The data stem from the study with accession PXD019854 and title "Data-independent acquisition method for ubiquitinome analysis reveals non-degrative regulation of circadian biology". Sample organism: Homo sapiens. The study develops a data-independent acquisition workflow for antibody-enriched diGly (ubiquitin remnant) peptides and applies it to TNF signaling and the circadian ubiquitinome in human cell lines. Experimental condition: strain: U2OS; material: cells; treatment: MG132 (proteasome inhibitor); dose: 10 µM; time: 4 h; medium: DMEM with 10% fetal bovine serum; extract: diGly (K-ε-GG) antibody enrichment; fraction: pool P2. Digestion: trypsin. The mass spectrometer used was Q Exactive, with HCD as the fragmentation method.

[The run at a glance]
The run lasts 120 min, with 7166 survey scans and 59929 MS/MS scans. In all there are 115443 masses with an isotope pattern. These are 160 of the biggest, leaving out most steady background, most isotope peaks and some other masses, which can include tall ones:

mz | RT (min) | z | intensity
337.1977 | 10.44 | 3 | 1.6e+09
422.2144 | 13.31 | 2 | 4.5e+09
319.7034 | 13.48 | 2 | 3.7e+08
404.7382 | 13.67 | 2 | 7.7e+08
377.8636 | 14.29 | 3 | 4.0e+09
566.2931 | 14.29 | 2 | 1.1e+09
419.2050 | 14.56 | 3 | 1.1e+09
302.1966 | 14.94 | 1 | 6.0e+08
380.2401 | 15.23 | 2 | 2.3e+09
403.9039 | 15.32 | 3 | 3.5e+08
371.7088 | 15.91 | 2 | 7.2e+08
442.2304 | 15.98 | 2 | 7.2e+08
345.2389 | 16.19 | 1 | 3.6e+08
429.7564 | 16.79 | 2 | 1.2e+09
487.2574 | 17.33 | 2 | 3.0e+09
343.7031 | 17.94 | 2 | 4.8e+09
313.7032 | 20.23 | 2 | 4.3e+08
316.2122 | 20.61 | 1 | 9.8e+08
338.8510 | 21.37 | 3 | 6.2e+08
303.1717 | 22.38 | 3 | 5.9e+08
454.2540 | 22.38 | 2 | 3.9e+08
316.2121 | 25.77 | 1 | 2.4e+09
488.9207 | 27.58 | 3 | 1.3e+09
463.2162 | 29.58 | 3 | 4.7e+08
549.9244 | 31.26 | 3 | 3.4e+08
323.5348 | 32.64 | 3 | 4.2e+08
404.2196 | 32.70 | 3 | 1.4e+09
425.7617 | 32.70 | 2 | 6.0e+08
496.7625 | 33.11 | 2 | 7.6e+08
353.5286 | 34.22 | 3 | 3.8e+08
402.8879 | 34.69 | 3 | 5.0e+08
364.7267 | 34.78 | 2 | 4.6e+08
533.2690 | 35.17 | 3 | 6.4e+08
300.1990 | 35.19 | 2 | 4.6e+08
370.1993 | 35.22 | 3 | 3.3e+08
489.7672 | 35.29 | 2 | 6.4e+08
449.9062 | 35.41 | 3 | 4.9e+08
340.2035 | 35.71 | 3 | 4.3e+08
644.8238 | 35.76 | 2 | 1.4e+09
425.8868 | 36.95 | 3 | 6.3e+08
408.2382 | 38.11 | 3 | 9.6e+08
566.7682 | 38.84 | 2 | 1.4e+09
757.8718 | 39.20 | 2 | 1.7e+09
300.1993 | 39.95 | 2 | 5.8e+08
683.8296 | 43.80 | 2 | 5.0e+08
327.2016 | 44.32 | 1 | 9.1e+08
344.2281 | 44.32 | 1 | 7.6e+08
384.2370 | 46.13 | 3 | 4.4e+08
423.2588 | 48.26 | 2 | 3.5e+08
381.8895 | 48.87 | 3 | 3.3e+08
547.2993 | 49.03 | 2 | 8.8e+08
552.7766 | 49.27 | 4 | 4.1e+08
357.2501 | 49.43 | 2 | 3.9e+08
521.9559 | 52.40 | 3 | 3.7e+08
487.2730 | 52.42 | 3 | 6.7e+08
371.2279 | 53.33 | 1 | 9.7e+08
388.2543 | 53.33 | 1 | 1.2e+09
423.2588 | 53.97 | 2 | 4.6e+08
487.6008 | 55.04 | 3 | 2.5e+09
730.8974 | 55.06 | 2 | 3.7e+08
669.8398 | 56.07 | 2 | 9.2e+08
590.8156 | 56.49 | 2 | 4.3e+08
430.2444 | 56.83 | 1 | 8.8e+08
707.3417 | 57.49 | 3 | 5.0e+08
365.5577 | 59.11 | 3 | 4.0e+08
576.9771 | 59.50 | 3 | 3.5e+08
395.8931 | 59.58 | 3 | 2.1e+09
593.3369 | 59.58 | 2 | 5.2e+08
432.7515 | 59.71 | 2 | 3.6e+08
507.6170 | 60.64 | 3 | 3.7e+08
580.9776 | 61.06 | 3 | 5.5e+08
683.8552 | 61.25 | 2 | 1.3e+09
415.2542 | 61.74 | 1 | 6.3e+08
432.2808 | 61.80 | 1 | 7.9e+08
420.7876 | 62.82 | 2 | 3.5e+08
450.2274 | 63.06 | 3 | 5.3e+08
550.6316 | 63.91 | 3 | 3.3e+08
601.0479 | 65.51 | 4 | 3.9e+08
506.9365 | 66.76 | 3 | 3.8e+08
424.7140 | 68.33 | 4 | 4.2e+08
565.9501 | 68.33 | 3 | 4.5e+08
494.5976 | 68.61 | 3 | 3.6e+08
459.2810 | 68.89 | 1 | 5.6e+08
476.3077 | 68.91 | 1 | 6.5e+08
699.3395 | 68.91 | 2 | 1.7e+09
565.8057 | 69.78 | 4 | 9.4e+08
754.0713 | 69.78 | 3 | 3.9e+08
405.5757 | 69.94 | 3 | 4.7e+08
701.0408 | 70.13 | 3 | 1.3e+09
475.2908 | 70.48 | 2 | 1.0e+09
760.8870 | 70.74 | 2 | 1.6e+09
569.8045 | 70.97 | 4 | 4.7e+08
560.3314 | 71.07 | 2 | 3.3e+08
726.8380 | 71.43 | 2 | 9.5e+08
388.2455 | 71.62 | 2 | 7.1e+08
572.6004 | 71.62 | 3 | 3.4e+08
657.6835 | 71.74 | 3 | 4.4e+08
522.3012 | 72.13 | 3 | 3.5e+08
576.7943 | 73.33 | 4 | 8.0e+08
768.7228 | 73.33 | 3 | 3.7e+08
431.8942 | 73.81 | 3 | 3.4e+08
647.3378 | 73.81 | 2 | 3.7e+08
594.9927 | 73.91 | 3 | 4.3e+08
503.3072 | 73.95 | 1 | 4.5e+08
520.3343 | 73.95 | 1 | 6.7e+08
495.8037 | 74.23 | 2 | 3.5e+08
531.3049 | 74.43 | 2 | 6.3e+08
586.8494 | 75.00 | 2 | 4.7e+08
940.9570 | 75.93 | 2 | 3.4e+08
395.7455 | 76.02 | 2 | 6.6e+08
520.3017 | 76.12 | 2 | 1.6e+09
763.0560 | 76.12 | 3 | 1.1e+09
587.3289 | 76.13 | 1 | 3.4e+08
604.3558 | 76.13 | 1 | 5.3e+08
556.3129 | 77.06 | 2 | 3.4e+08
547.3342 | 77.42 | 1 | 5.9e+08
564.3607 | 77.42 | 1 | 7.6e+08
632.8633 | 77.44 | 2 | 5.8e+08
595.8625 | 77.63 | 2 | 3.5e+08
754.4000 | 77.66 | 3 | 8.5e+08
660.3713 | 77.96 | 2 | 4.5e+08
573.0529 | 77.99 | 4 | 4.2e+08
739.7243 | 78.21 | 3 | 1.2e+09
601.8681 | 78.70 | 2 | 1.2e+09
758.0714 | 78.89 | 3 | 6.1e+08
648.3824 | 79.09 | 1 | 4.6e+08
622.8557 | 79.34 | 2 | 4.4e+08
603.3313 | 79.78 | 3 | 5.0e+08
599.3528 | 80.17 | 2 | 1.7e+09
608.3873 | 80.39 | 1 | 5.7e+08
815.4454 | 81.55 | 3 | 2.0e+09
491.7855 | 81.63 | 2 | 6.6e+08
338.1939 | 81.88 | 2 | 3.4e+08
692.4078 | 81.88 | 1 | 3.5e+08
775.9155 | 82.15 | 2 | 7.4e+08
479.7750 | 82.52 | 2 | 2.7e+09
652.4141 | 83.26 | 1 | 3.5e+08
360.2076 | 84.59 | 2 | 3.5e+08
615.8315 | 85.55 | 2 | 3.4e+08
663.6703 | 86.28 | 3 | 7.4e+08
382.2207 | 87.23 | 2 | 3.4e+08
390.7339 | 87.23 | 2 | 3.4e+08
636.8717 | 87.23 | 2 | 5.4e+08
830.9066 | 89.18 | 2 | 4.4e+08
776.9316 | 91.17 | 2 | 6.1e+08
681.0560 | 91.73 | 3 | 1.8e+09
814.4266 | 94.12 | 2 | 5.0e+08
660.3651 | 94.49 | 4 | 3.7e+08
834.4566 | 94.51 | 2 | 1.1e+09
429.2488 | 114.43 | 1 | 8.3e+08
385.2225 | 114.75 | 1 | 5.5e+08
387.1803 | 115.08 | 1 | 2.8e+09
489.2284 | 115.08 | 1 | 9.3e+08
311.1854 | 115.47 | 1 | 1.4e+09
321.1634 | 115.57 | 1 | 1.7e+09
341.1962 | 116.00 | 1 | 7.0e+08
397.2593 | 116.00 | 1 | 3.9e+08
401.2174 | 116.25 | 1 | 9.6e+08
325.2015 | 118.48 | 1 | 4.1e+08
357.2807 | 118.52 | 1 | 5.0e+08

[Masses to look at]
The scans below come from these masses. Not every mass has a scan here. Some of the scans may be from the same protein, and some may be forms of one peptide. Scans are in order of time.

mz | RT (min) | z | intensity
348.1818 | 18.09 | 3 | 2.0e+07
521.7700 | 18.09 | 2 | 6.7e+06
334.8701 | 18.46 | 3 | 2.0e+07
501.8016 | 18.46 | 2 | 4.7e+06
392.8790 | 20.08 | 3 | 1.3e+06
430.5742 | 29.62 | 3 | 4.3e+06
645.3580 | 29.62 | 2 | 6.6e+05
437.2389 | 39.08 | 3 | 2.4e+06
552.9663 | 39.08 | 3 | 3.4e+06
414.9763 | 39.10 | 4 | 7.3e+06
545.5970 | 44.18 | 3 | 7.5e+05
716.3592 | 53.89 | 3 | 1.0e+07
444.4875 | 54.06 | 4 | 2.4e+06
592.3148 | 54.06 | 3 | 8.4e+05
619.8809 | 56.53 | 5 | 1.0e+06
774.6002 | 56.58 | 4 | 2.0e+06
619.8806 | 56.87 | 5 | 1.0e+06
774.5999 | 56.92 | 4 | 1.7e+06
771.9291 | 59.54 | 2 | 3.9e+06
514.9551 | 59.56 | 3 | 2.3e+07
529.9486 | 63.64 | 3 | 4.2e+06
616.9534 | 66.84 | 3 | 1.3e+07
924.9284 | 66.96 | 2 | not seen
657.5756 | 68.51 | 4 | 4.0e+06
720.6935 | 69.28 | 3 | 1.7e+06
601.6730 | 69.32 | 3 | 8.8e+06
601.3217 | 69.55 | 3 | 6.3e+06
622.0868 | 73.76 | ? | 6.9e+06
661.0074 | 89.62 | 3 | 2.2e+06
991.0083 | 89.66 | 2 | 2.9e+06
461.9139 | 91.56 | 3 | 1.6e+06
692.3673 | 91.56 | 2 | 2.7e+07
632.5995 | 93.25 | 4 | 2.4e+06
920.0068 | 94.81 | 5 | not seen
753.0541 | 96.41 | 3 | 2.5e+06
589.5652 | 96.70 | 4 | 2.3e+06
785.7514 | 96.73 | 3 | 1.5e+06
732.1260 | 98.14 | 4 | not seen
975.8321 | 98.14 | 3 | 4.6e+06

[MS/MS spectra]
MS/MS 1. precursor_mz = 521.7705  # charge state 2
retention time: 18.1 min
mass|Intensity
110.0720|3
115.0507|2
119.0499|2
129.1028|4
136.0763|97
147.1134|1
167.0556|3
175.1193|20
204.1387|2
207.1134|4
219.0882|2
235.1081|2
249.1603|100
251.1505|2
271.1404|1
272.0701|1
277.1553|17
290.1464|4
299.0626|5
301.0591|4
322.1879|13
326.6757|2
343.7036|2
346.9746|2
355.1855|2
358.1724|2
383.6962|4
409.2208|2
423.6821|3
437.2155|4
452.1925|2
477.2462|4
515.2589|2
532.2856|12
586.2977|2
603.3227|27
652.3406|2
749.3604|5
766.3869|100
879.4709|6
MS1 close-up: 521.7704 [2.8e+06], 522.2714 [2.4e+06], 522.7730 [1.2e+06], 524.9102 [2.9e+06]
Ranking:
1. YIYAK(+114.04)DR (confident)
Explained peaks:
y1 175.1193
y2 290.1464
y3 532.2856
y4 603.3227
y5 766.3869
y5(2+) 383.6962
y6 879.4709
b2 277.1553
y3-NH3 515.2589
y4-NH3 586.2977
y5-NH3 749.3604
a2 249.1603
internal-YA-CO 207.1134
internal-YA 235.1081
internal-K(+114.04)D 358.1724
internal-YAK(+114.04) 477.2462
Y immonium 136.0763

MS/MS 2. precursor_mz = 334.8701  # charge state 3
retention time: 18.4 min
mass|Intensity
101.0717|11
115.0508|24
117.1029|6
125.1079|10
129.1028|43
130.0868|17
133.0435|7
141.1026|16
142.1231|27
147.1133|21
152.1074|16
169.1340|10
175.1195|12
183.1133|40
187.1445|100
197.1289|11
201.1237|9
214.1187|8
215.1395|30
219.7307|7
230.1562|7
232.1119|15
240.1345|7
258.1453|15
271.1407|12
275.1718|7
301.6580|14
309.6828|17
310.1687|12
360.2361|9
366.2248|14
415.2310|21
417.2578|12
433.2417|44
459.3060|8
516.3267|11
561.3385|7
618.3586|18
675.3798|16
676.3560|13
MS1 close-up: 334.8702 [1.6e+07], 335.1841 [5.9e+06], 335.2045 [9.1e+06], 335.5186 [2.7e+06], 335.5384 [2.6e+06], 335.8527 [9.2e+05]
Ranking:
1. LTLK(+114.04)GTQK (confident)
Explained peaks:
y1 147.1133
y2 275.1718
y4 433.2417
y5 675.3798
b2 215.1395
y1-H2O 129.1028
y1-NH3 130.0868
y2-NH3 258.1453
y4-H2O 415.2310
b2-H2O 197.1289
a2 187.1445
Q immonium 101.0717

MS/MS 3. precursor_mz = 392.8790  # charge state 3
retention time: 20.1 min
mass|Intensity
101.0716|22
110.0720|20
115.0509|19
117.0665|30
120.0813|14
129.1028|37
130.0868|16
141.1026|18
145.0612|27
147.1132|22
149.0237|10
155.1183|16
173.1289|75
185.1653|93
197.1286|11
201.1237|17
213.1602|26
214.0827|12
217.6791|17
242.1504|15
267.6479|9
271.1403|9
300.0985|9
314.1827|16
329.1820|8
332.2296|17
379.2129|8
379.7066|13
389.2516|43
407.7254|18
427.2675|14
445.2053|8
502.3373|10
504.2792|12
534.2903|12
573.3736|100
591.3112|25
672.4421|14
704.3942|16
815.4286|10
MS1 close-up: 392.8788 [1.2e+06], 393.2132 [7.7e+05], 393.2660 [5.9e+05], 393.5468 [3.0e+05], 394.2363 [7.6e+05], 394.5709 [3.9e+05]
Ranking:
1. GSSIQLSDK(+114.04)K (confident)
Explained peaks:
y1 147.1132
y2 389.2516
y3 504.2792
y4 591.3112
y5 704.3942
b2 145.0612
y1-H2O 129.1028
y1-NH3 130.0868
y6-NH3 815.4286
y6-H2O(2+) 407.7254
b3-H2O 214.0827
a2 117.0665
internal-SIQ 329.1820
internal-SDK(+114.04) 445.2053
Q immonium 101.0716

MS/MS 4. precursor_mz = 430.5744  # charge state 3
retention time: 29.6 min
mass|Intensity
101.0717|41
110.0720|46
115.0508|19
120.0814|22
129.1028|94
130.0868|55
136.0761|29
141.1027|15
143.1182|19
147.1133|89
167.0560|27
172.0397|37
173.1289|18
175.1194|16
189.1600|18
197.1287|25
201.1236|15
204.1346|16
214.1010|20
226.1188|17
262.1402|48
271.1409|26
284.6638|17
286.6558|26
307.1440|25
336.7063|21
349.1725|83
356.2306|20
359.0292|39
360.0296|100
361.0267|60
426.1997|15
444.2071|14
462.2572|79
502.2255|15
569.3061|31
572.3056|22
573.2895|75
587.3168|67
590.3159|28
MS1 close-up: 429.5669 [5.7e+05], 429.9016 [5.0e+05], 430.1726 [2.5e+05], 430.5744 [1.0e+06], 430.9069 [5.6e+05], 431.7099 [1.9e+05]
Ranking:
1. LK(+114.04)GSSIQLSDK (confident)
Explained peaks:
y1 147.1133
y2 262.1402
y3 349.1725
y4 462.2572
y5 590.3159
b2 356.2306
b5 587.3168
b10(2+) 572.3056
y1-H2O 129.1028
y1-NH3 130.0868
y5-NH3 573.2895
y5-H2O(2+) 286.6558
b5-H2O 569.3061
internal-SI-CO 173.1289
internal-SI 201.1236
internal-QLSD 444.2071
Q immonium 101.0717

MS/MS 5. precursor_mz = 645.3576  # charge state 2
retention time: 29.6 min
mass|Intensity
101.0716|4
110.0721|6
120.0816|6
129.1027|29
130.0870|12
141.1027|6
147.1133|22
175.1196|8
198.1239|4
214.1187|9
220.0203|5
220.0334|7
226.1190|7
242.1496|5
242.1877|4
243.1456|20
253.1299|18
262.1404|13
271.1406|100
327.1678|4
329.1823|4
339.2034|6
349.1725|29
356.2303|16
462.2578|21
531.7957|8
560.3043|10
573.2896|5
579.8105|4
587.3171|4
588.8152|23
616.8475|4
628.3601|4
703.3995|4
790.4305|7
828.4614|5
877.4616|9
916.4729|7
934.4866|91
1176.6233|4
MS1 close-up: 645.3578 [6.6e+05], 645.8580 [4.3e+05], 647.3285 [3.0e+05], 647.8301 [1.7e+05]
Same neutral mass as scan 4, at another charge and at about the same time. Shared peaks include scan 4's b2, b5, y1, y2, y3 and y4.
Ranking:
1. LK(+114.04)GSSIQLSDK (confident)
Explained peaks:
y1 147.1133
y2 262.1404
y3 349.1725
y4 462.2578
y6 703.3995
y7 790.4305
y8 877.4616
y9 934.4866
y10 1176.6233
y10(2+) 588.8152
b2 356.2303
b5 587.3171
b7 828.4614
y1-H2O 129.1027
y1-NH3 130.0870
y5-NH3 573.2896
y9-H2O 916.4729
y10-H2O(2+) 579.8105
b2-NH3 339.2034
internal-IQ 242.1496
internal-SIQ 329.1823
Q immonium 101.0716

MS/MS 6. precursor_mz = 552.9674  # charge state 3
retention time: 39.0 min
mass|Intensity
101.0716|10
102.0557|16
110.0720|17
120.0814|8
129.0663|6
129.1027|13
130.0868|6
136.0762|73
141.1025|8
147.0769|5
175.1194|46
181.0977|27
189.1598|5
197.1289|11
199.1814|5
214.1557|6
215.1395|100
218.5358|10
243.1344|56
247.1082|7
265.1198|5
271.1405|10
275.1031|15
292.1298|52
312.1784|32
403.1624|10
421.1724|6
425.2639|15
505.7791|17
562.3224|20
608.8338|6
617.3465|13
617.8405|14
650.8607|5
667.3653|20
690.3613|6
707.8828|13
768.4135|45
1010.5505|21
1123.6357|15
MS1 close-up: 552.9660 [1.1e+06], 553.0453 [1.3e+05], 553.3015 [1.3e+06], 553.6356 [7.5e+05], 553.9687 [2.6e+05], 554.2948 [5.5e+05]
Ranking:
1. LEYQIK(+114.04)TNQLHR (confident)
Explained peaks:
y1 175.1194
y2 312.1784
y3 425.2639
y5 667.3653
y6 768.4135
y7 1010.5505
y7(2+) 505.7791
y8 1123.6357
y8(2+) 562.3224
y10(2+) 707.8828
b2 243.1344
y9-H2O(2+) 617.3465
y9-NH3(2+) 617.8405
a2 215.1395
internal-YQ 292.1298
internal-EYQ-H2O 403.1624
internal-EYQ 421.1724
Q immonium 101.0716
E immonium 102.0557
H immonium 110.0720
Y immonium 136.0762

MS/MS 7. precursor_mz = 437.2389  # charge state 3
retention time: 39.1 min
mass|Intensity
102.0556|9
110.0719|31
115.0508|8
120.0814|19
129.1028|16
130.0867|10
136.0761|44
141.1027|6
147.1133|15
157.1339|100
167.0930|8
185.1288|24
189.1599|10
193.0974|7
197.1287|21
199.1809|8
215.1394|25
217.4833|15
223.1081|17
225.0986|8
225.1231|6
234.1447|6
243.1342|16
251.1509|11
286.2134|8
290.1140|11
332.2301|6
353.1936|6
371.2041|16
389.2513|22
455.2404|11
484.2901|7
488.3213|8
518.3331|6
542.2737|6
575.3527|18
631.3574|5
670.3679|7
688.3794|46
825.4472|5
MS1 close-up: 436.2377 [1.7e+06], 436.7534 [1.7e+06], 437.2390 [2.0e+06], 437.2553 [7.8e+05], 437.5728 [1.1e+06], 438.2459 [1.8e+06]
Ranking:
1. ELIESYSVK(+114.04)K (confident)
Explained peaks:
y1 147.1133
y2 389.2513
y3 488.3213
y4 575.3527
y6 825.4472
b2 243.1342
y1-H2O 129.1028
y1-NH3 130.0867
b2-H2O 225.1231
a1 102.0556
a2 215.1394
Y immonium 136.0761
Further peaks fit a co-eluting peptide: ALGFLHSK, 2+, precursor 436.75. Ions: b2 185.1288, y2 234.1447, y3 371.2041, y4 484.2901, y5 631.3574, y6 688.3794

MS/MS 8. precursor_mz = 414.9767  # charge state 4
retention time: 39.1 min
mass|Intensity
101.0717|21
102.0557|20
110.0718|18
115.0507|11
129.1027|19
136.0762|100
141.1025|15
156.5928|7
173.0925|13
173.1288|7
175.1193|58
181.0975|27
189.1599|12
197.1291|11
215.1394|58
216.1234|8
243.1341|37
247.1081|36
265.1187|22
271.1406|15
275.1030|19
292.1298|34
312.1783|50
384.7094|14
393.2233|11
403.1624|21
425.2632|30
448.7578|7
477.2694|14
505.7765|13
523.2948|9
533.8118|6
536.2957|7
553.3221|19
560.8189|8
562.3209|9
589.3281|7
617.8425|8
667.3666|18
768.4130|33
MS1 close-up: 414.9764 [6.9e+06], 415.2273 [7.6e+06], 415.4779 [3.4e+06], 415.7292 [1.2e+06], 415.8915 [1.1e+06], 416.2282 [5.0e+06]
Same neutral mass as scan 6, in a different charge state and at about the same time. Shared peaks include scan 6's b2, y1, y2, y3, y5, y6, y7(2+) and y8(2+).
Ranking:
1. LEYQIK(+114.04)TNQLHR (confident)
Explained peaks:
y1 175.1193
y2 312.1783
y2(2+) 156.5928
y3 425.2632
y4 553.3221
y5 667.3666
y6 768.4130
y6(2+) 384.7094
y7(2+) 505.7765
y8(2+) 562.3209
b2 243.1341
y4-NH3 536.2957
y9-NH3(2+) 617.8425
a2 215.1394
internal-YQ 292.1298
Q immonium 101.0717
E immonium 102.0557
H immonium 110.0718
Y immonium 136.0762

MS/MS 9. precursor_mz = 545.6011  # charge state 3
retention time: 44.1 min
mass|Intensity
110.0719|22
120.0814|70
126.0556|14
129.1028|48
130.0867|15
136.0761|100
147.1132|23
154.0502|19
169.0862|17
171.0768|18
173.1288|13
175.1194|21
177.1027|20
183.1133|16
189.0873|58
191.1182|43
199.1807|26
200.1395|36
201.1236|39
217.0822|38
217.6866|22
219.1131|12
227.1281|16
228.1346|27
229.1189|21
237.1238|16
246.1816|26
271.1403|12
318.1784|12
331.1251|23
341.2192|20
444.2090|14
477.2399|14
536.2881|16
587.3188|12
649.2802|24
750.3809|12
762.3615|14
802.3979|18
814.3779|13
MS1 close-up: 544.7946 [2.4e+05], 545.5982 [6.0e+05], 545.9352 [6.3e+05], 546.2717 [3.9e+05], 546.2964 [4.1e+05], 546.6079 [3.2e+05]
Ranking:
1. SENLIYTYDK(+114.04)M(+15.99)K (fairly confident)
Explained peaks:
y1 147.1132
y3 536.2881
y5 814.3779
b2 217.0822
b3 331.1251
b4 444.2090
y1-H2O 129.1028
y1-NH3 130.0867
y4-CH4SO 587.3188
y5-CH4SO 750.3809
a2 189.0873
internal-NLI 341.2192
Y immonium 136.0761

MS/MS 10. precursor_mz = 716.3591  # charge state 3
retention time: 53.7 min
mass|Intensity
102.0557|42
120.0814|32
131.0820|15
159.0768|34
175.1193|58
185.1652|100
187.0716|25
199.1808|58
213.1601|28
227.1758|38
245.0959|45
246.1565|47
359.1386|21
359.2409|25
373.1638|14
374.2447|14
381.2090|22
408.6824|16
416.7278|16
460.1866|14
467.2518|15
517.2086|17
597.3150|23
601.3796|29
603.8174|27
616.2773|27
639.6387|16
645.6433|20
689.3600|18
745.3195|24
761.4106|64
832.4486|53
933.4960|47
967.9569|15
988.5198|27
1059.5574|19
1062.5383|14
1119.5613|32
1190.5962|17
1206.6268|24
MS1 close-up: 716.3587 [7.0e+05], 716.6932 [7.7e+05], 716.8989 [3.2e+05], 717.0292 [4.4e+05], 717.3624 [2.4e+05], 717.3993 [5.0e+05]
Ranking:
1. VLPM(+15.99)NTGVEAGETAC(+57.02)K(+114.04)LAR (confident)
Explained peaks:
y1 175.1193
y2 246.1565
y3 359.2409
y4 601.3796
y5 761.4106
y5(2+) 381.2090
y6 832.4486
y6(2+) 416.7278
y7 933.4960
y7(2+) 467.2518
y8 1062.5383
y9 1119.5613
y10 1190.5962
y17(2+) 967.9569
y17(3+) 645.6433
b2 213.1601
a2 185.1652
internal-TG-CO 131.0820
internal-TG 159.0768
internal-GE 187.0716
internal-PM(+15.99) 245.0959
internal-PM(+15.99)N 359.1386
internal-PM(+15.99)NT 460.1866
internal-PM(+15.99)NTG 517.2086
internal-PM(+15.99)NTGV 616.2773
E immonium 102.0557

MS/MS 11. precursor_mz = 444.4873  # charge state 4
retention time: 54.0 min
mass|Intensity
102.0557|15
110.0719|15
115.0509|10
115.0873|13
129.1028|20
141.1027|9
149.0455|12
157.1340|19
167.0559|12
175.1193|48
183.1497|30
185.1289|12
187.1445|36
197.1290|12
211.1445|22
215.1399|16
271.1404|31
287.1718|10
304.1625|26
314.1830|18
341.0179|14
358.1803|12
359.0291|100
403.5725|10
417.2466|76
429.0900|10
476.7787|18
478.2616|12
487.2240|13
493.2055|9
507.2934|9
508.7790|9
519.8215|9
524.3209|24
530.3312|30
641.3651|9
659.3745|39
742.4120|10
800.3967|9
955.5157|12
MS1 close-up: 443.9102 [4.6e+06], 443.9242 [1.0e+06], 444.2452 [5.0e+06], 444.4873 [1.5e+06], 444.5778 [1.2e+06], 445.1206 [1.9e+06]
Ranking:
1. LTLPEEHPC(+57.02)LK(+114.04)APR (tentative)
Explained peaks:
y1 175.1193
y7 955.5157
y7(2+) 478.2616
b2 215.1399
b2-H2O 197.1290
a2 187.1445
E immonium 102.0557
H immonium 110.0719

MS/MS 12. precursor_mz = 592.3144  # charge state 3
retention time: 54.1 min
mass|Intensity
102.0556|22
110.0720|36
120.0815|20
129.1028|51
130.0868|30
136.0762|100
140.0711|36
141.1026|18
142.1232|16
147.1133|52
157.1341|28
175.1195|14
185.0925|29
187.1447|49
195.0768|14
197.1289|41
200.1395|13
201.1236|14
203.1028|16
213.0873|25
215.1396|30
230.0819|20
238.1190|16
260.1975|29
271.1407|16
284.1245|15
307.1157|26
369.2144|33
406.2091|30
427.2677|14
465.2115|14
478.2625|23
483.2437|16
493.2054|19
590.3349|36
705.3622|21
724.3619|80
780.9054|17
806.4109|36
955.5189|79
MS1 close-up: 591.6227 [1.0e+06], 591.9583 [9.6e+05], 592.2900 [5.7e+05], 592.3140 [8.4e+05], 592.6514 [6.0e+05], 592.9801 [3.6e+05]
Ranking:
1. LTLPEEHPC(+57.02)LK(+114.04)APR (fairly confident)
Explained peaks:
y1 175.1195
y7 955.5189
y7(2+) 478.2625
y11(2+) 724.3619
y11(3+) 483.2437
y12(2+) 780.9054
b2 215.1396
b2-H2O 197.1289
a2 187.1447
internal-LK(+114.04)A 427.2677
internal-PEEH 493.2054
E immonium 102.0556
H immonium 110.0720

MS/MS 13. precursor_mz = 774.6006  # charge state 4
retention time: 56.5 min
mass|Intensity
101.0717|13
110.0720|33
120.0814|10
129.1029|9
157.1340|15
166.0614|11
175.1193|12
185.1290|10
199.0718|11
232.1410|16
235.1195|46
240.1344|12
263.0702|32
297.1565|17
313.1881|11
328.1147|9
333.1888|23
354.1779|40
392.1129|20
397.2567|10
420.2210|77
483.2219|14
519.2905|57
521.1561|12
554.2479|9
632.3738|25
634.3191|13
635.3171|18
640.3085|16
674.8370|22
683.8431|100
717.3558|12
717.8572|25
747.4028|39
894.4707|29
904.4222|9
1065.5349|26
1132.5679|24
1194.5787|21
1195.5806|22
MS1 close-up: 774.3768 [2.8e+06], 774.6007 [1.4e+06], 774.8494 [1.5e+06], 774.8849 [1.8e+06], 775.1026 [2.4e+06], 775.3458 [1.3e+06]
Ranking:
1. M(+15.99)DEEFTK(+114.04)IM(+15.99)QNTDPHSQEYVEHLK (fairly confident)
Explained peaks:
y3 397.2567
y5(2+) 313.1881
y9 1132.5679
y10(2+) 635.3171
y11(2+) 683.8431
b2 263.0702
b3 392.1129
b4 521.1561
y1-H2O 129.1029
y11-H2O(2+) 674.8370
y15-NH3(2+) 904.4222
b2-CH4SO 199.0718
b3-CH4SO 328.1147
Q immonium 101.0717
H immonium 110.0720
F immonium 120.0814

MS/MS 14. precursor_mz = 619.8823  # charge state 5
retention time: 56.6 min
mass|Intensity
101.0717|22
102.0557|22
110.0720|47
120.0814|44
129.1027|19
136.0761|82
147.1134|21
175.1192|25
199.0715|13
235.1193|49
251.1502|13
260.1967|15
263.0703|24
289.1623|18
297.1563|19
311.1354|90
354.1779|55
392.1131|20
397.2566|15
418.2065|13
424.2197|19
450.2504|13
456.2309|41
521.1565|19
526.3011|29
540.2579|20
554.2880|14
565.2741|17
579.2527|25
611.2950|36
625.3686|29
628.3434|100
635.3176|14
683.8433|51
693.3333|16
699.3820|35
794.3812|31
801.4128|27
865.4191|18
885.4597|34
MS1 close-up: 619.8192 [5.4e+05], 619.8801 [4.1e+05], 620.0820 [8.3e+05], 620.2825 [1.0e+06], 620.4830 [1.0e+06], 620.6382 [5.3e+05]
The same neutral mass as scan 13, in a different charge state and at about the same time. Shared peaks include scan 13's b2, b3, b4, y3, y10(2+) and y11(2+).
Ranking:
1. M(+15.99)DEEFTK(+114.04)IM(+15.99)QNTDPHSQEYVEHLK (fairly confident)
Explained peaks:
y1 147.1134
y2 260.1967
y3 397.2566
y4 526.3011
y5 625.3686
y10(2+) 635.3176
y11(2+) 683.8433
y11(3+) 456.2309
b2 263.0703
b3 392.1131
b4 521.1565
y1-H2O 129.1027
b2-CH4SO 199.0715
internal-PHSQE 579.2527
Q immonium 101.0717
E immonium 102.0557
H immonium 110.0720
F immonium 120.0814
Y immonium 136.0761

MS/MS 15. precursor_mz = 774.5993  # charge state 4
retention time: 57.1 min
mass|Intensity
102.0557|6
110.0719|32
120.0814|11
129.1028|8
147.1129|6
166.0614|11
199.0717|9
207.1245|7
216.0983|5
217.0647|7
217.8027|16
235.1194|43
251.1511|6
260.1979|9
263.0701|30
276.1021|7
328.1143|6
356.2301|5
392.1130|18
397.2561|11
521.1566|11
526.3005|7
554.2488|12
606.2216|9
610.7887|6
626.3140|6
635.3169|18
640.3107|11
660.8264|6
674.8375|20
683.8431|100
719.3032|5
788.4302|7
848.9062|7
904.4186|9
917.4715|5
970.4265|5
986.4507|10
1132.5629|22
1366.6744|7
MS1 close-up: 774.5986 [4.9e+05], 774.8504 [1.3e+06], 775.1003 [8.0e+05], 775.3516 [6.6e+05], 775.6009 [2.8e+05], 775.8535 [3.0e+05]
Same precursor as scan 13. The peaks in common include scan 13's b2, b3, b4, y3, y9, y10(2+) and y11(2+).
Ranking:
1. M(+15.99)DEEFTK(+114.04)IM(+15.99)QNTDPHSQEYVEHLK (confident)
Explained peaks:
y1 147.1129
y2 260.1979
y3 397.2561
y4 526.3005
y6 788.4302
y7 917.4715
y9 1132.5629
y10(2+) 635.3169
y11 1366.6744
y11(2+) 683.8431
y14(2+) 848.9062
y16(2+) 986.4507
b2 263.0701
b3 392.1130
b4 521.1566
y1-H2O 129.1028
y10-H2O(2+) 626.3140
y11-H2O(2+) 674.8375
y15-NH3(2+) 904.4186
b2-CH4SO 199.0717
b3-CH4SO 328.1143
internal-PH-CO 207.1245
internal-NT 216.0983
internal-PH 235.1194
internal-HL 251.1511
internal-M(+15.99)Q 276.1021
internal-K(+114.04)I 356.2301
E immonium 102.0557
H immonium 110.0719
F immonium 120.0814

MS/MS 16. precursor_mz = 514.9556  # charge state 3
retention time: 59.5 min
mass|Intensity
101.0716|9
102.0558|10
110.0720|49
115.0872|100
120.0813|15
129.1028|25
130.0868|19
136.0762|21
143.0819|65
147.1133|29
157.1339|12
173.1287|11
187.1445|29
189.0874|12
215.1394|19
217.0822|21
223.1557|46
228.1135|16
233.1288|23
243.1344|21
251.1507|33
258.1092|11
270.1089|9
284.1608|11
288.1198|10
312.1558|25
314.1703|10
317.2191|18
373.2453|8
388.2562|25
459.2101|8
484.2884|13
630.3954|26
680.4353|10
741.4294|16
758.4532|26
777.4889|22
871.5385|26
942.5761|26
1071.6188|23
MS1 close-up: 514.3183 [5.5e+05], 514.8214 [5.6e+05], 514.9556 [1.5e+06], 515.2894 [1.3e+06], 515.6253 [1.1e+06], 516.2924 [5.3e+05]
Ranking:
1. AADTIEALQK(+114.04)AGIK (confident)
Explained peaks:
y1 147.1133
y3 317.2191
y4 388.2562
y5 630.3954
y6 758.4532
y7 871.5385
y8 942.5761
y9 1071.6188
b2 143.0819
b3 258.1092
y1-H2O 129.1028
y1-NH3 130.0868
y6-NH3 741.4294
a2 115.0872
internal-TI-CO 187.1445
internal-DT-CO 189.0874
internal-TI 215.1394
internal-DT 217.0822
internal-IE 243.1344
internal-ADT-H2O 270.1089
internal-ADT 288.1198
internal-IEA 314.1703
internal-DTIE 459.2101
internal-LQK(+114.04) 484.2884
Q immonium 101.0716
E immonium 102.0558

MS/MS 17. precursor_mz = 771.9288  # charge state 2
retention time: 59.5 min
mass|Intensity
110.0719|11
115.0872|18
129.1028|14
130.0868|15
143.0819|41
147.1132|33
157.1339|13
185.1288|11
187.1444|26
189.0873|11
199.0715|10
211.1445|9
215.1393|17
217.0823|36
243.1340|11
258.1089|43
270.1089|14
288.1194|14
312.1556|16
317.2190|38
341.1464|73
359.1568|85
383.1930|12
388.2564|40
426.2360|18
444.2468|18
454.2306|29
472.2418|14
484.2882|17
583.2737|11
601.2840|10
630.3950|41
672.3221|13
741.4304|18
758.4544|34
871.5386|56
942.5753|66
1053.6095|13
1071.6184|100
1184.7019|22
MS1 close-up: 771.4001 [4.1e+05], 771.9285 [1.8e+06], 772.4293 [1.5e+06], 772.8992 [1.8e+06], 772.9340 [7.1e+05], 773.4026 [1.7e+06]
The same neutral mass as scan 16, in a different charge state and at about the same time. The peaks in common include that scan's y1, y3, y4, y5, y6, y7, y8 and y9.
Ranking:
1. AADTIEALQK(+114.04)AGIK (confident)
Explained peaks:
y1 147.1132
y3 317.2190
y4 388.2564
y5 630.3950
y6 758.4544
y7 871.5386
y8 942.5753
y9 1071.6184
y10 1184.7019
b2 143.0819
b3 258.1089
b4 359.1568
b5 472.2418
b6 601.2840
b7 672.3221
y1-H2O 129.1028
y1-NH3 130.0868
y6-NH3 741.4304
y9-H2O 1053.6095
b4-H2O 341.1464
b5-H2O 454.2306
b6-H2O 583.2737
a2 115.0872
a5 444.2468
internal-AL-CO 157.1339
internal-AL 185.1288
internal-TI-CO 187.1444
internal-DT-CO 189.0873
internal-DT-H2O 199.0715
internal-TI 215.1393
internal-DT 217.0823
internal-IE 243.1340
internal-ADT-H2O 270.1089
internal-ADT 288.1194
internal-LQK(+114.04) 484.2882

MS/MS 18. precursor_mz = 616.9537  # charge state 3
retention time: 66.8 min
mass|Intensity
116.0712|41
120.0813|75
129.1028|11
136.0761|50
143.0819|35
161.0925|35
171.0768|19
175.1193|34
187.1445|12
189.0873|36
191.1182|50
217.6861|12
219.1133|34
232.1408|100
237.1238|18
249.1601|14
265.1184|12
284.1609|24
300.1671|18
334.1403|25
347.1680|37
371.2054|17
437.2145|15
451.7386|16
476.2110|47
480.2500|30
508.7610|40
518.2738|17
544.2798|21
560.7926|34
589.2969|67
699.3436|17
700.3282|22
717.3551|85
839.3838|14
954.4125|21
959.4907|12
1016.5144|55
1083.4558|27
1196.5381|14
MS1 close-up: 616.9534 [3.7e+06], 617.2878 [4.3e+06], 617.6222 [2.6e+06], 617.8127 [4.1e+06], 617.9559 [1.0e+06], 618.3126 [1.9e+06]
Ranking:
1. STLSTYLEDC(+57.02)K(+114.04)FDR (confident)
Explained peaks:
y1 175.1193
y3 437.2145
y3(2+) 219.1133
y5 839.3838
y6 954.4125
y7 1083.4558
y8 1196.5381
b2 189.0873
b2-H2O 171.0768
b3-H2O 284.1609
a2 161.0925
F immonium 120.0813
Y immonium 136.0761

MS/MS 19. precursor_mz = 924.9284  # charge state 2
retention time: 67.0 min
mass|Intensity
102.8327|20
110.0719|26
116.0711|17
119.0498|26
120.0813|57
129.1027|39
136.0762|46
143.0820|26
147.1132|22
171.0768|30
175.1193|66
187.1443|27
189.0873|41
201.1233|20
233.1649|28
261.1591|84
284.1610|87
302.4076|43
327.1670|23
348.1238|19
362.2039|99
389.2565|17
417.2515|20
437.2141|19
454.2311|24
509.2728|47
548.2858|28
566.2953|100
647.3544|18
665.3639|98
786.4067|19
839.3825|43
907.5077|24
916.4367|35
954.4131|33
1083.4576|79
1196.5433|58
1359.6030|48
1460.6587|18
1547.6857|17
The same neutral mass as scan 18, in a different charge state and at about the same time. Shared peaks include that scan's b2, y1, y3, y5, y6, y7 and y8.
Ranking:
1. STLSTYLEDC(+57.02)K(+114.04)FDR (confident)
Explained peaks:
y1 175.1193
y3 437.2141
y5 839.3825
y6 954.4131
y7 1083.4576
y8 1196.5433
y9 1359.6030
y10 1460.6587
y11 1547.6857
b2 189.0873
b2-H2O 171.0768
b3-H2O 284.1610
internal-LS 201.1233
F immonium 120.0813
Y immonium 136.0762

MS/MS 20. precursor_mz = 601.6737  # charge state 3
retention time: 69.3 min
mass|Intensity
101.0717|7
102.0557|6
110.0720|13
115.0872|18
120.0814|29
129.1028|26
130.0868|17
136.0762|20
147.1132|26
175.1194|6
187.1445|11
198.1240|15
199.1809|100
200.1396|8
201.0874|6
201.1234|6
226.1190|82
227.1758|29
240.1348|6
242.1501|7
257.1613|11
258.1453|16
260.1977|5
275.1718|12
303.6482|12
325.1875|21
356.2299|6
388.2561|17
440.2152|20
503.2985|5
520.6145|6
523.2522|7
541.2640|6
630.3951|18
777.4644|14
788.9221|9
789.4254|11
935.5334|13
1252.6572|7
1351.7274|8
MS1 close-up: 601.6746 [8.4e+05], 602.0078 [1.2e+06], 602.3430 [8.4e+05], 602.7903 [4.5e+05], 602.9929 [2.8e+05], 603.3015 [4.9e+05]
Ranking:
1. LLPQVDTTGTFK(+114.04)IQK (confident)
Explained peaks:
y1 147.1132
y2 275.1718
y3 388.2561
y4 630.3951
y5 777.4644
y7 935.5334
y10 1252.6572
y11 1351.7274
y13(2+) 788.9221
b2 227.1758
y1-H2O 129.1028
y1-NH3 130.0868
y2-H2O 257.1613
y2-NH3 258.1453
a2 199.1809
internal-PQ-CO 198.1240
internal-PQ 226.1190
internal-IQ 242.1501
internal-PQV 325.1875
internal-K(+114.04)I 356.2299
internal-PQVD 440.2152
internal-FK(+114.04)I 503.2985
internal-PQVDT 541.2640
Q immonium 101.0717
F immonium 120.0814
y13(2+) iso1 789.4254

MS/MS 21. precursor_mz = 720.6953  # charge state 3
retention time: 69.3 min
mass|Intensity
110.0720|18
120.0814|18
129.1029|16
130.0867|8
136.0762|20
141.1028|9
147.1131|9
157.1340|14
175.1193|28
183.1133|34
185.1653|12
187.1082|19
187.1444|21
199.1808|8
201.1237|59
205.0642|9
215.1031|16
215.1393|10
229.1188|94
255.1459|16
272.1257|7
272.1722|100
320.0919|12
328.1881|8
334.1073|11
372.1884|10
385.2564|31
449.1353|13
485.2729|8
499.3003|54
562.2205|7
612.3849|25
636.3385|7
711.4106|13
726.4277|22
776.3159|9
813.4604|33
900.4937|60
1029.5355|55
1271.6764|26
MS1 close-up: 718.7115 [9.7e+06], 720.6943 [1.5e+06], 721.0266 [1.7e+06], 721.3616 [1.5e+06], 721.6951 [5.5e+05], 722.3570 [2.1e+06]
Ranking:
1. IDVDGM(+15.99)ELK(+114.04)ESSNLNLPR (confident)
Explained peaks:
y1 175.1193
y2 272.1722
y3 385.2564
y4 499.3003
y5 612.3849
y6 726.4277
y7 813.4604
y8 900.4937
y9 1029.5355
y10 1271.6764
y10(2+) 636.3385
b2 229.1188
b3 328.1881
b7 776.3159
y2-NH3 255.1459
a2 201.1237
internal-DV-CO 187.1082
internal-GM(+15.99) 205.0642
internal-DV 215.1031
internal-VDG 272.1257
internal-DGM(+15.99) 320.0919
internal-GM(+15.99)E 334.1073
internal-K(+114.04)E 372.1884
internal-DGM(+15.99)E 449.1353
internal-ELK(+114.04) 485.2729

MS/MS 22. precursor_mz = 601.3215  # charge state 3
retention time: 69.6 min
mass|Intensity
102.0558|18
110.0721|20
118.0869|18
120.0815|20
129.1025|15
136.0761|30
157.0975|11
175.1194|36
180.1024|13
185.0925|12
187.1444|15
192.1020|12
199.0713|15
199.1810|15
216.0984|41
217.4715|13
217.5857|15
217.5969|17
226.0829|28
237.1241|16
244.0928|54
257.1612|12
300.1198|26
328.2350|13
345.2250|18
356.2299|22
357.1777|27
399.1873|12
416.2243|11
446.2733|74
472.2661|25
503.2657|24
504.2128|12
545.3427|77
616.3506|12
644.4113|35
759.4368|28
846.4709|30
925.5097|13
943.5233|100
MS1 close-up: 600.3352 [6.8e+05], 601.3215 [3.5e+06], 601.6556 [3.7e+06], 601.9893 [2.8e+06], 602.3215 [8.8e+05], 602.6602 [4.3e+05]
Ranking:
1. NELM(+15.99)K(+114.04)LPSDVVTAVR (confident)
Explained peaks:
y1 175.1194
y3 345.2250
y4 446.2733
y5 545.3427
y6 644.4113
y7 759.4368
y8 846.4709
y9 943.5233
y9(2+) 472.2661
b2 244.0928
b3 357.1777
b4 504.2128
y2-NH3 257.1612
y9-H2O 925.5097
b2-H2O 226.0829
a2 216.0984
internal-PS-CO 157.0975
internal-PS 185.0925
internal-PSD 300.1198
internal-K(+114.04)L-CO 328.2350
internal-K(+114.04)L 356.2299
internal-PSDV 399.1873
internal-LM(+15.99)K(+114.04) 503.2657
internal-LM(+15.99)K(+114.04)L 616.3506
E immonium 102.0558

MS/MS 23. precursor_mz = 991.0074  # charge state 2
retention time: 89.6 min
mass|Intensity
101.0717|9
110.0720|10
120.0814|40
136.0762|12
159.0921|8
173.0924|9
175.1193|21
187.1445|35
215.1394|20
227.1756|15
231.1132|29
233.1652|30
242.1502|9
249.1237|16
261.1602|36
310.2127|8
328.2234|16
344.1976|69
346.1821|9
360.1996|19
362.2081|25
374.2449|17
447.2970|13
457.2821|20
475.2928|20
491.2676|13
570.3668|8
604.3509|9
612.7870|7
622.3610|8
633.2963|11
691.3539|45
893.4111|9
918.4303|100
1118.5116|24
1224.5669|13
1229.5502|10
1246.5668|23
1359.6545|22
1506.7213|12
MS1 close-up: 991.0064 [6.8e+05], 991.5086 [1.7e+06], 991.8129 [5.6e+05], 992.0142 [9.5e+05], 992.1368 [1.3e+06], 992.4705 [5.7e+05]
Ranking:
1. FTLLFLQEAPSTGSEGQR (confident)
Explained peaks:
y1 175.1193
y3 360.1996
y6 633.2963
y9 918.4303
y11 1118.5116
y12 1246.5668
y13 1359.6545
y14 1506.7213
b2 249.1237
b3 362.2081
b4 475.2928
b5 622.3610
y12-NH3 1229.5502
b2-H2O 231.1132
b3-H2O 344.1976
b4-H2O 457.2821
b5-H2O 604.3509
a4 447.2970
internal-TL-CO 187.1445
internal-TL 215.1394
internal-LL 227.1756
internal-LF-CO 233.1652
internal-LQ 242.1502
internal-LF 261.1602
internal-TLL-H2O 310.2127
internal-TLL 328.2234
internal-LLF 374.2449
Q immonium 101.0717
F immonium 120.0814

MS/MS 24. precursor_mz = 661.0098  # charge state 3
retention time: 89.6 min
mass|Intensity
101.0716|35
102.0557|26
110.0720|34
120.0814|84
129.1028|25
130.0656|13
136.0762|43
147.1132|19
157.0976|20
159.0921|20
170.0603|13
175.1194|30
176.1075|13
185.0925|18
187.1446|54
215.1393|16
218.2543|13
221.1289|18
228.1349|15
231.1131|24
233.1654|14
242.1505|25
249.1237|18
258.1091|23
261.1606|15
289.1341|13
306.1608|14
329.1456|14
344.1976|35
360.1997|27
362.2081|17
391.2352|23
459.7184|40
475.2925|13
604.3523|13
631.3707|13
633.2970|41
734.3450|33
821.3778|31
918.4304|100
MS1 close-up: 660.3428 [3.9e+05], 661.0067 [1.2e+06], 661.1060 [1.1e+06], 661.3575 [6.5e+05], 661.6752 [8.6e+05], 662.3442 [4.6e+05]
Same neutral mass as scan 23, at another charge and at about the same time. The peaks in common include that scan's b2, b3, b4, y1, y3, y6 and y9.
Ranking:
1. FTLLFLQEAPSTGSEGQR (confident)
Explained peaks:
y1 175.1194
y3 360.1997
y6 633.2970
y7 734.3450
y8 821.3778
y9 918.4304
y9(2+) 459.7184
b2 249.1237
b3 362.2081
b4 475.2925
b2-H2O 231.1131
b3-H2O 344.1976
b5-H2O 604.3523
a2 221.1289
internal-PS-CO 157.0976
internal-PS 185.0925
internal-TL-CO 187.1446
internal-TL 215.1393
internal-LF-CO 233.1654
internal-LQ 242.1505
internal-QE 258.1091
internal-LF 261.1606
internal-QEA 329.1456
Q immonium 101.0716
E immonium 102.0557
F immonium 120.0814

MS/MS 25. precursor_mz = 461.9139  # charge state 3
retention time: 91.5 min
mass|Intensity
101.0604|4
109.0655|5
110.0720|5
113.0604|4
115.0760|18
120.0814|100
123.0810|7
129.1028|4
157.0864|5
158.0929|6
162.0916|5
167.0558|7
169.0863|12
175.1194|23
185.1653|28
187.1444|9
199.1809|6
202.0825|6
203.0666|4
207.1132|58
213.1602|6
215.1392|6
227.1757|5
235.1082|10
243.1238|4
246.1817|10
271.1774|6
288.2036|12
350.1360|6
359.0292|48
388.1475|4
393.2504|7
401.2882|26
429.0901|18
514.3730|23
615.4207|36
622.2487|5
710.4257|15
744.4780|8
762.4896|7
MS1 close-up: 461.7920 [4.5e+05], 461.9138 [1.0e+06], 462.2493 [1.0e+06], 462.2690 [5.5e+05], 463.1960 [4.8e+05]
Ranking:
1. SFDSNAFTLLLR (confident)
Explained peaks:
y1 175.1194
y2 288.2036
y3 401.2882
y4 514.3730
y5 615.4207
y6 762.4896
b2 235.1082
b3 350.1360
b6 622.2487
y1-NH3 158.0929
y2-NH3 271.1774
y6-H2O 744.4780
a2 207.1132
internal-TL-CO 187.1444
internal-LL-CO 199.1809
internal-SN 202.0825
internal-DS 203.0666
internal-TL 215.1392
internal-LL 227.1757
internal-DSNA 388.1475
F immonium 120.0814

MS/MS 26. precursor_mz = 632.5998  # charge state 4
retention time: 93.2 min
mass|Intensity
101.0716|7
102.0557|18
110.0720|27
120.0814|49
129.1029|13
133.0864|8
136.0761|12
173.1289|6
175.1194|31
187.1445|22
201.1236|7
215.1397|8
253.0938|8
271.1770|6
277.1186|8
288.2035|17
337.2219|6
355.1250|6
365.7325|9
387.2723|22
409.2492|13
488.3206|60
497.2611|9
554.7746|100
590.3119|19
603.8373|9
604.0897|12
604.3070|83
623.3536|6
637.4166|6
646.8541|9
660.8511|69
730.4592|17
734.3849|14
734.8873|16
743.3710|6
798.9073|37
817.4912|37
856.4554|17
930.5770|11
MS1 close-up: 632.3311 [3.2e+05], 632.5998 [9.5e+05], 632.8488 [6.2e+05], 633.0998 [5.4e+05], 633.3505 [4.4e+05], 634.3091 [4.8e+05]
Ranking:
1. RIEEQSLHDVLFELSK(+114.04)TVLR isolated at M+1 (confident)
Explained peaks:
y1 175.1194
y2 288.2035
y3 387.2723
y4 488.3206
y5 730.4592
y5(2+) 365.7325
y6 817.4912
y6(2+) 409.2492
y7 930.5770
b6 743.3710
b7 856.4554
b8(2+) 497.2611
b9(2+) 554.7746
b10(2+) 604.3070
b11(2+) 660.8511
b12(2+) 734.3849
b13(2+) 798.9073
y2-NH3 271.1770
internal-SL-CO 173.1289
internal-SL 201.1236
internal-HD 253.0938
internal-FE 277.1186
Q immonium 101.0716
E immonium 102.0557
H immonium 110.0720
F immonium 120.0814
b12(2+) iso1 734.8873

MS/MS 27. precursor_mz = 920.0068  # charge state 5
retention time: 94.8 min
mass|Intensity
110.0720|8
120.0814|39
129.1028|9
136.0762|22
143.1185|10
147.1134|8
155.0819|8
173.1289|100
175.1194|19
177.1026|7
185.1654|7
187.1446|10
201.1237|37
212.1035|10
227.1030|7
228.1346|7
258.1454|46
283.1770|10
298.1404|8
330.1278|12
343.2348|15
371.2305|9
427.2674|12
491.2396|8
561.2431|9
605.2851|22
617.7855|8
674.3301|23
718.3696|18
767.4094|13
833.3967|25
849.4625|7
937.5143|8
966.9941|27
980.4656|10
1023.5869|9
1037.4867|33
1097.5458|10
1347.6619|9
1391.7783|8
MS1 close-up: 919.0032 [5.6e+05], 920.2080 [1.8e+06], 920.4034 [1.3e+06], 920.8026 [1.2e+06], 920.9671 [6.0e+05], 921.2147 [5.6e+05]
Ranking: no reliable match

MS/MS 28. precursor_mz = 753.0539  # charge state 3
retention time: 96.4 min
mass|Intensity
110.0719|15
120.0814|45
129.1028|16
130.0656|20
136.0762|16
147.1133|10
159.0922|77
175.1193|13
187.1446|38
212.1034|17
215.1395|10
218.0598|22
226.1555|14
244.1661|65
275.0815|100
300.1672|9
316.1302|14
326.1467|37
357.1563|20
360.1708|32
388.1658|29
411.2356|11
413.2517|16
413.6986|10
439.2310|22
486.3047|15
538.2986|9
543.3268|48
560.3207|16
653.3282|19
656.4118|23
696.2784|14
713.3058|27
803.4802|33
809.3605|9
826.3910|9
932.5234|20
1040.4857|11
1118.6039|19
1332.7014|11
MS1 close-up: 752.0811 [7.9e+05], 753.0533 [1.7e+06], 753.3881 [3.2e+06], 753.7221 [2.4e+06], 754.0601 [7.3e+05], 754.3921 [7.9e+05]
Ranking:
1. C(+57.02)GGLPNNIVDVWEFLGK(+114.04)PK (confident)
Explained peaks:
y1 147.1133
y2 244.1661
y3 486.3047
y4 543.3268
y5 656.4118
y6 803.4802
y7 932.5234
y8 1118.6039
y10 1332.7014
b2 218.0598
b3 275.0815
b4 388.1658
b7 713.3058
b8 826.3910
b10 1040.4857
y1-H2O 129.1028
y2-H2O 226.1555
b7-NH3 696.2784
b8-NH3 809.3605
a4 360.1708
internal-PN 212.1034
internal-GK(+114.04) 300.1672
internal-WE 316.1302
internal-PNN 326.1467
internal-LGK(+114.04) 413.2517
internal-LPNN 439.2310
internal-PNNIV 538.2986
internal-FLGK(+114.04) 560.3207
internal-PNNIVD 653.3282
F immonium 120.0814
W immonium 159.0922

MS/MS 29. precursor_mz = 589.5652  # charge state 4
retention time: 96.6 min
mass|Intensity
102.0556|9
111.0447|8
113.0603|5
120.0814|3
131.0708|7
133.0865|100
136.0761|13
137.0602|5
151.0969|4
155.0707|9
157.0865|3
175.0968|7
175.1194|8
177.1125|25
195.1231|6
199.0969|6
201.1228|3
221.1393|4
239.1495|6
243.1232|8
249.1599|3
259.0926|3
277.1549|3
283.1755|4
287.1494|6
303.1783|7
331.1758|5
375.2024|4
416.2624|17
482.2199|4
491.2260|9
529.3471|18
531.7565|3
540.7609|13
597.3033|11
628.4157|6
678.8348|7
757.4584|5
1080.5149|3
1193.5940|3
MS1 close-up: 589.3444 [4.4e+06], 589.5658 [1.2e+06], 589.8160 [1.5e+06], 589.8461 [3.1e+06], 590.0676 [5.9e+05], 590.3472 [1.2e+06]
Ranking:
1. EEYHTHLAVLYLEEVLLQR (confident)
Explained peaks:
y1 175.1194
y2 303.1783
y3 416.2624
y4 529.3471
y5 628.4157
y6 757.4584
b2 259.0926
b8(2+) 491.2260
b9 1080.5149
b9(2+) 540.7609
b10 1193.5940
b10(2+) 597.3033
b11(2+) 678.8348
b8-H2O(2+) 482.2199
b9-H2O(2+) 531.7565
a1 102.0556
Y immonium 136.0761

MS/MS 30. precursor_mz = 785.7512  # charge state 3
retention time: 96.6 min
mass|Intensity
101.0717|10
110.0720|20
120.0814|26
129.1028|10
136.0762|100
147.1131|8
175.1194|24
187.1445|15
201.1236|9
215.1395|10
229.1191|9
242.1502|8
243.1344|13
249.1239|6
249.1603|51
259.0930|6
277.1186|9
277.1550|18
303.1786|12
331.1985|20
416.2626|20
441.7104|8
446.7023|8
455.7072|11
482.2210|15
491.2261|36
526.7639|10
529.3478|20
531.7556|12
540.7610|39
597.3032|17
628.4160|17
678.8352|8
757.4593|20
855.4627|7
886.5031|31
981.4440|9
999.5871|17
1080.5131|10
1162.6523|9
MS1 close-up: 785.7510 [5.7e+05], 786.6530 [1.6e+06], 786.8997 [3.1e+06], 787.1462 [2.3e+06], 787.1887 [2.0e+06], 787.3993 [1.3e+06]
Same neutral mass as scan 29, in a different charge state and at about the same time. Shared peaks include that scan's b10(2+), b11(2+), y1, y2, y3, y4, y5 and y6.
Ranking:
1. EEYHTHLAVLYLEEVLLQR (confident)
Explained peaks:
y1 175.1194
y2 303.1786
y3 416.2626
y4 529.3478
y5 628.4160
y6 757.4593
y7 886.5031
y8 999.5871
y9 1162.6523
b2 259.0930
b7(2+) 455.7072
b8 981.4440
b8(2+) 491.2261
b9 1080.5131
b9(2+) 540.7610
b10(2+) 597.3032
b11(2+) 678.8352
b7-H2O(2+) 446.7023
b8-H2O(2+) 482.2210
b9-H2O(2+) 531.7556
internal-EV-CO 201.1236
internal-LE-CO 215.1395
internal-EV 229.1191
internal-LQ 242.1502
internal-LE 243.1344
internal-LY-CO 249.1603
internal-LY 277.1550
Q immonium 101.0717
H immonium 110.0720
Y immonium 136.0762

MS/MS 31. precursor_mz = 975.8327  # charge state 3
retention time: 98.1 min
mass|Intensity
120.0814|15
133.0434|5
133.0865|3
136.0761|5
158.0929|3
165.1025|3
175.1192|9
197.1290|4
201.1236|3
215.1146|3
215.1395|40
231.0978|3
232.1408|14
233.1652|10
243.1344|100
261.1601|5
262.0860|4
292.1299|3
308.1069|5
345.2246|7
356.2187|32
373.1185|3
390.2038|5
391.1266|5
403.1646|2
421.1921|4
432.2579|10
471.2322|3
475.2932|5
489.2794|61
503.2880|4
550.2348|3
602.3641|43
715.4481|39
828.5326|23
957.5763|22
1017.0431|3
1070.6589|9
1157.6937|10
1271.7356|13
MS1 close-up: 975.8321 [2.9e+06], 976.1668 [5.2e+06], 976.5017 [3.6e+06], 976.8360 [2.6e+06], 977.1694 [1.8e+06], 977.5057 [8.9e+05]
Ranking:
1. IELFC(+57.02)TEYQNNK(+114.04)NSLEILLGSIGR (confident)
Explained peaks:
y1 175.1192
y2 232.1408
y3 345.2246
y4 432.2579
y5 489.2794
y6 602.3641
y7 715.4481
y8 828.5326
y9 957.5763
y10 1070.6589
y11 1157.6937
y12 1271.7356
y17(2+) 1017.0431
b2 243.1344
b3 356.2187
b4 503.2880
y1-NH3 158.0929
y2-NH3 215.1146
a2 215.1395
a4 475.2932
internal-SL 201.1236
internal-TE 231.0978
internal-LF-CO 233.1652
internal-LF 261.1601
internal-C(+57.02)T 262.0860
internal-YQ 292.1299
internal-FC(+57.02) 308.1069
internal-C(+57.02)TE-H2O 373.1185
internal-ELF 390.2038
internal-C(+57.02)TE 391.1266
internal-LFC(+57.02) 421.1921
internal-NNK(+114.04) 471.2322
internal-ELFC(+57.02) 550.2348
F immonium 120.0814
C(cam) immonium 133.0434
Y immonium 136.0761

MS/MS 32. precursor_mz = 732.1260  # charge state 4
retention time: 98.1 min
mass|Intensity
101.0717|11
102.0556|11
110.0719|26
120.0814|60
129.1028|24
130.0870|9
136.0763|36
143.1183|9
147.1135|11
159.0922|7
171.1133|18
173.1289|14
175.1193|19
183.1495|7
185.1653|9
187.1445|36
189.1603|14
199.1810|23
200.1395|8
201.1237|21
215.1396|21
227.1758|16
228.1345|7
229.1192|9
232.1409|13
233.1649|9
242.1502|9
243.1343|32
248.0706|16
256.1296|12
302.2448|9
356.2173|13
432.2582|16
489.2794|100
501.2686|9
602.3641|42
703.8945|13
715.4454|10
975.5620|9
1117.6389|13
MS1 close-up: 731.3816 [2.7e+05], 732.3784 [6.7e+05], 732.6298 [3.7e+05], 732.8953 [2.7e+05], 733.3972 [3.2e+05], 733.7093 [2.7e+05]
Same neutral mass as scan 31, in a different charge state and at about the same time. The peaks in common include scan 31's b2, b3, y1, y2, y4, y5, y6 and y7.
Ranking:
1. IELFC(+57.02)TEYQNNK(+114.04)NSLEILLGSIGR (fairly confident)
Explained peaks:
y1 175.1193
y2 232.1409
y4 432.2582
y5 489.2794
y6 602.3641
y7 715.4454
b2 243.1343
b3 356.2173
a2 215.1396
internal-LG-CO 143.1183
internal-LG 171.1133
internal-SL-CO 173.1289
internal-IL-CO 199.1810
internal-SL 201.1237
internal-IL 227.1758
Q immonium 101.0717
E immonium 102.0556
F immonium 120.0814
Y immonium 136.0763

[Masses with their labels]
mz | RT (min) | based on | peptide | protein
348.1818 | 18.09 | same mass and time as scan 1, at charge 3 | YIYAK(+114.04)DR | EIF3CL (or a close relative)
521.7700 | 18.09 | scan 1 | YIYAK(+114.04)DR | EIF3CL (or a close relative)
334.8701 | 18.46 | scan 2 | LTLK(+114.04)GTQK | GOSR2
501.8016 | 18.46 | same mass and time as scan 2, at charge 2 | LTLK(+114.04)GTQK | GOSR2
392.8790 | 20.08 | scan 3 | GSSIQLSDK(+114.04)K | TGFBRAP1
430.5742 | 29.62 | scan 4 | LK(+114.04)GSSIQLSDK | TGFBRAP1
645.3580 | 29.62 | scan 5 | LK(+114.04)GSSIQLSDK | TGFBRAP1
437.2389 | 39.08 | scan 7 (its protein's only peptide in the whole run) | ELIESYSVK(+114.04)K | TRMT11 (rests on one peptide)
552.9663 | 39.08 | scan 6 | LEYQIK(+114.04)TNQLHR | COMMD3
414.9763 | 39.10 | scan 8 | LEYQIK(+114.04)TNQLHR | COMMD3
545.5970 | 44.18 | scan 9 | SENLIYTYDK(+114.04)M(+15.99)K | TGFBRAP1
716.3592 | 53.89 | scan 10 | VLPM(+15.99)NTGVEAGETAC(+57.02)K(+114.04)LAR | OAT
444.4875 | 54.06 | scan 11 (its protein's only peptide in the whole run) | LTLPEEHPC(+57.02)LK(+114.04)APR (uncertain) | CELSR2, if the peptide is right (rests on one peptide)
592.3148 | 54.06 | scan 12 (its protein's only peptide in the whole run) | LTLPEEHPC(+57.02)LK(+114.04)APR | CELSR2 (rests on one peptide)
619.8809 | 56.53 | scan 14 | M(+15.99)DEEFTK(+114.04)IM(+15.99)QNTDPHSQEYVEHLK | EIF3CL (or a close relative)
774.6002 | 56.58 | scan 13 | M(+15.99)DEEFTK(+114.04)IM(+15.99)QNTDPHSQEYVEHLK | EIF3CL (or a close relative)
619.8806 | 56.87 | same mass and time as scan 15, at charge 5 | M(+15.99)DEEFTK(+114.04)IM(+15.99)QNTDPHSQEYVEHLK | EIF3CL (or a close relative)
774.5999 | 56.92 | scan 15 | M(+15.99)DEEFTK(+114.04)IM(+15.99)QNTDPHSQEYVEHLK | EIF3CL (or a close relative)
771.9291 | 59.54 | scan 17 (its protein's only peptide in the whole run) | AADTIEALQK(+114.04)AGIK | ATP11A (rests on one peptide)
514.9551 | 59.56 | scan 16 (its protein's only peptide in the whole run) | AADTIEALQK(+114.04)AGIK | ATP11A (rests on one peptide)
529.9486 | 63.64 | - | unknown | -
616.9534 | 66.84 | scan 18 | STLSTYLEDC(+57.02)K(+114.04)FDR | COMMD3
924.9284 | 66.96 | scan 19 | STLSTYLEDC(+57.02)K(+114.04)FDR | COMMD3
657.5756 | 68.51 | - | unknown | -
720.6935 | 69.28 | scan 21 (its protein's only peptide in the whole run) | IDVDGM(+15.99)ELK(+114.04)ESSNLNLPR | FGD1 (rests on one peptide)
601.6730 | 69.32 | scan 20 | LLPQVDTTGTFK(+114.04)IQK | SLC27A1
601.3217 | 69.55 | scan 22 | NELM(+15.99)K(+114.04)LPSDVVTAVR | OAT
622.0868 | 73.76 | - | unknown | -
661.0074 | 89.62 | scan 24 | FTLLFLQEAPSTGSEGQR | NDOR1
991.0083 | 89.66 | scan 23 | FTLLFLQEAPSTGSEGQR | NDOR1
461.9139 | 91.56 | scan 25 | SFDSNAFTLLLR | COMMD3
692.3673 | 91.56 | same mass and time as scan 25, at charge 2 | SFDSNAFTLLLR | COMMD3
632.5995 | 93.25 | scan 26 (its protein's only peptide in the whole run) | RIEEQSLHDVLFELSK(+114.04)TVLR isolated at M+1 | ATP11A (rests on one peptide)
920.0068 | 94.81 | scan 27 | unknown | -
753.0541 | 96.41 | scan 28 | C(+57.02)GGLPNNIVDVWEFLGK(+114.04)PK | TDP2
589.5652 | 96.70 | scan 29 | EEYHTHLAVLYLEEVLLQR | TGFBRAP1
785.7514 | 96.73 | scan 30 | EEYHTHLAVLYLEEVLLQR | TGFBRAP1
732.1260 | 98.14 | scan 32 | IELFC(+57.02)TEYQNNK(+114.04)NSLEILLGSIGR | COMMD3
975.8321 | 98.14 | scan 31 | IELFC(+57.02)TEYQNNK(+114.04)NSLEILLGSIGR | COMMD3

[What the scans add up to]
- Scans 1, 13, 14 and 15: 2 peptides of Eukaryotic translation initiation factor 3 subunit C-like protein (EIF3CL, B5ME19). These scans cover residues 452-475 and 555-561 of its 914 residues. Each could also come from a close relative.
- Scans 3, 4, 5, 9, 29 and 30: 4 peptides of Transforming growth factor-beta receptor-associated protein 1 (TGFBRAP1, Q8WUH2). These scans cover residues 606-624 and 793-816 of its 860 residues.
- Scans 6, 8, 18, 19, 25, 31 and 32: 4 peptides of COMM domain-containing protein 3 (COMMD3, Q9UBI1). These scans cover residues 19-30, 81-94, 97-120 and 132-143 of its 195 residues.
- Scans 10 and 22: 2 peptides of Ornithine aminotransferase, mitochondrial (OAT, P04181). These scans cover residues 136-154 and 358-372 of its 439 residues.
- Scans 16, 17 and 26: 2 peptides of Phospholipid-transporting ATPase IH (ATP11A, P98196). These scans cover residues 669-682 and 717-736 of its 1134 residues.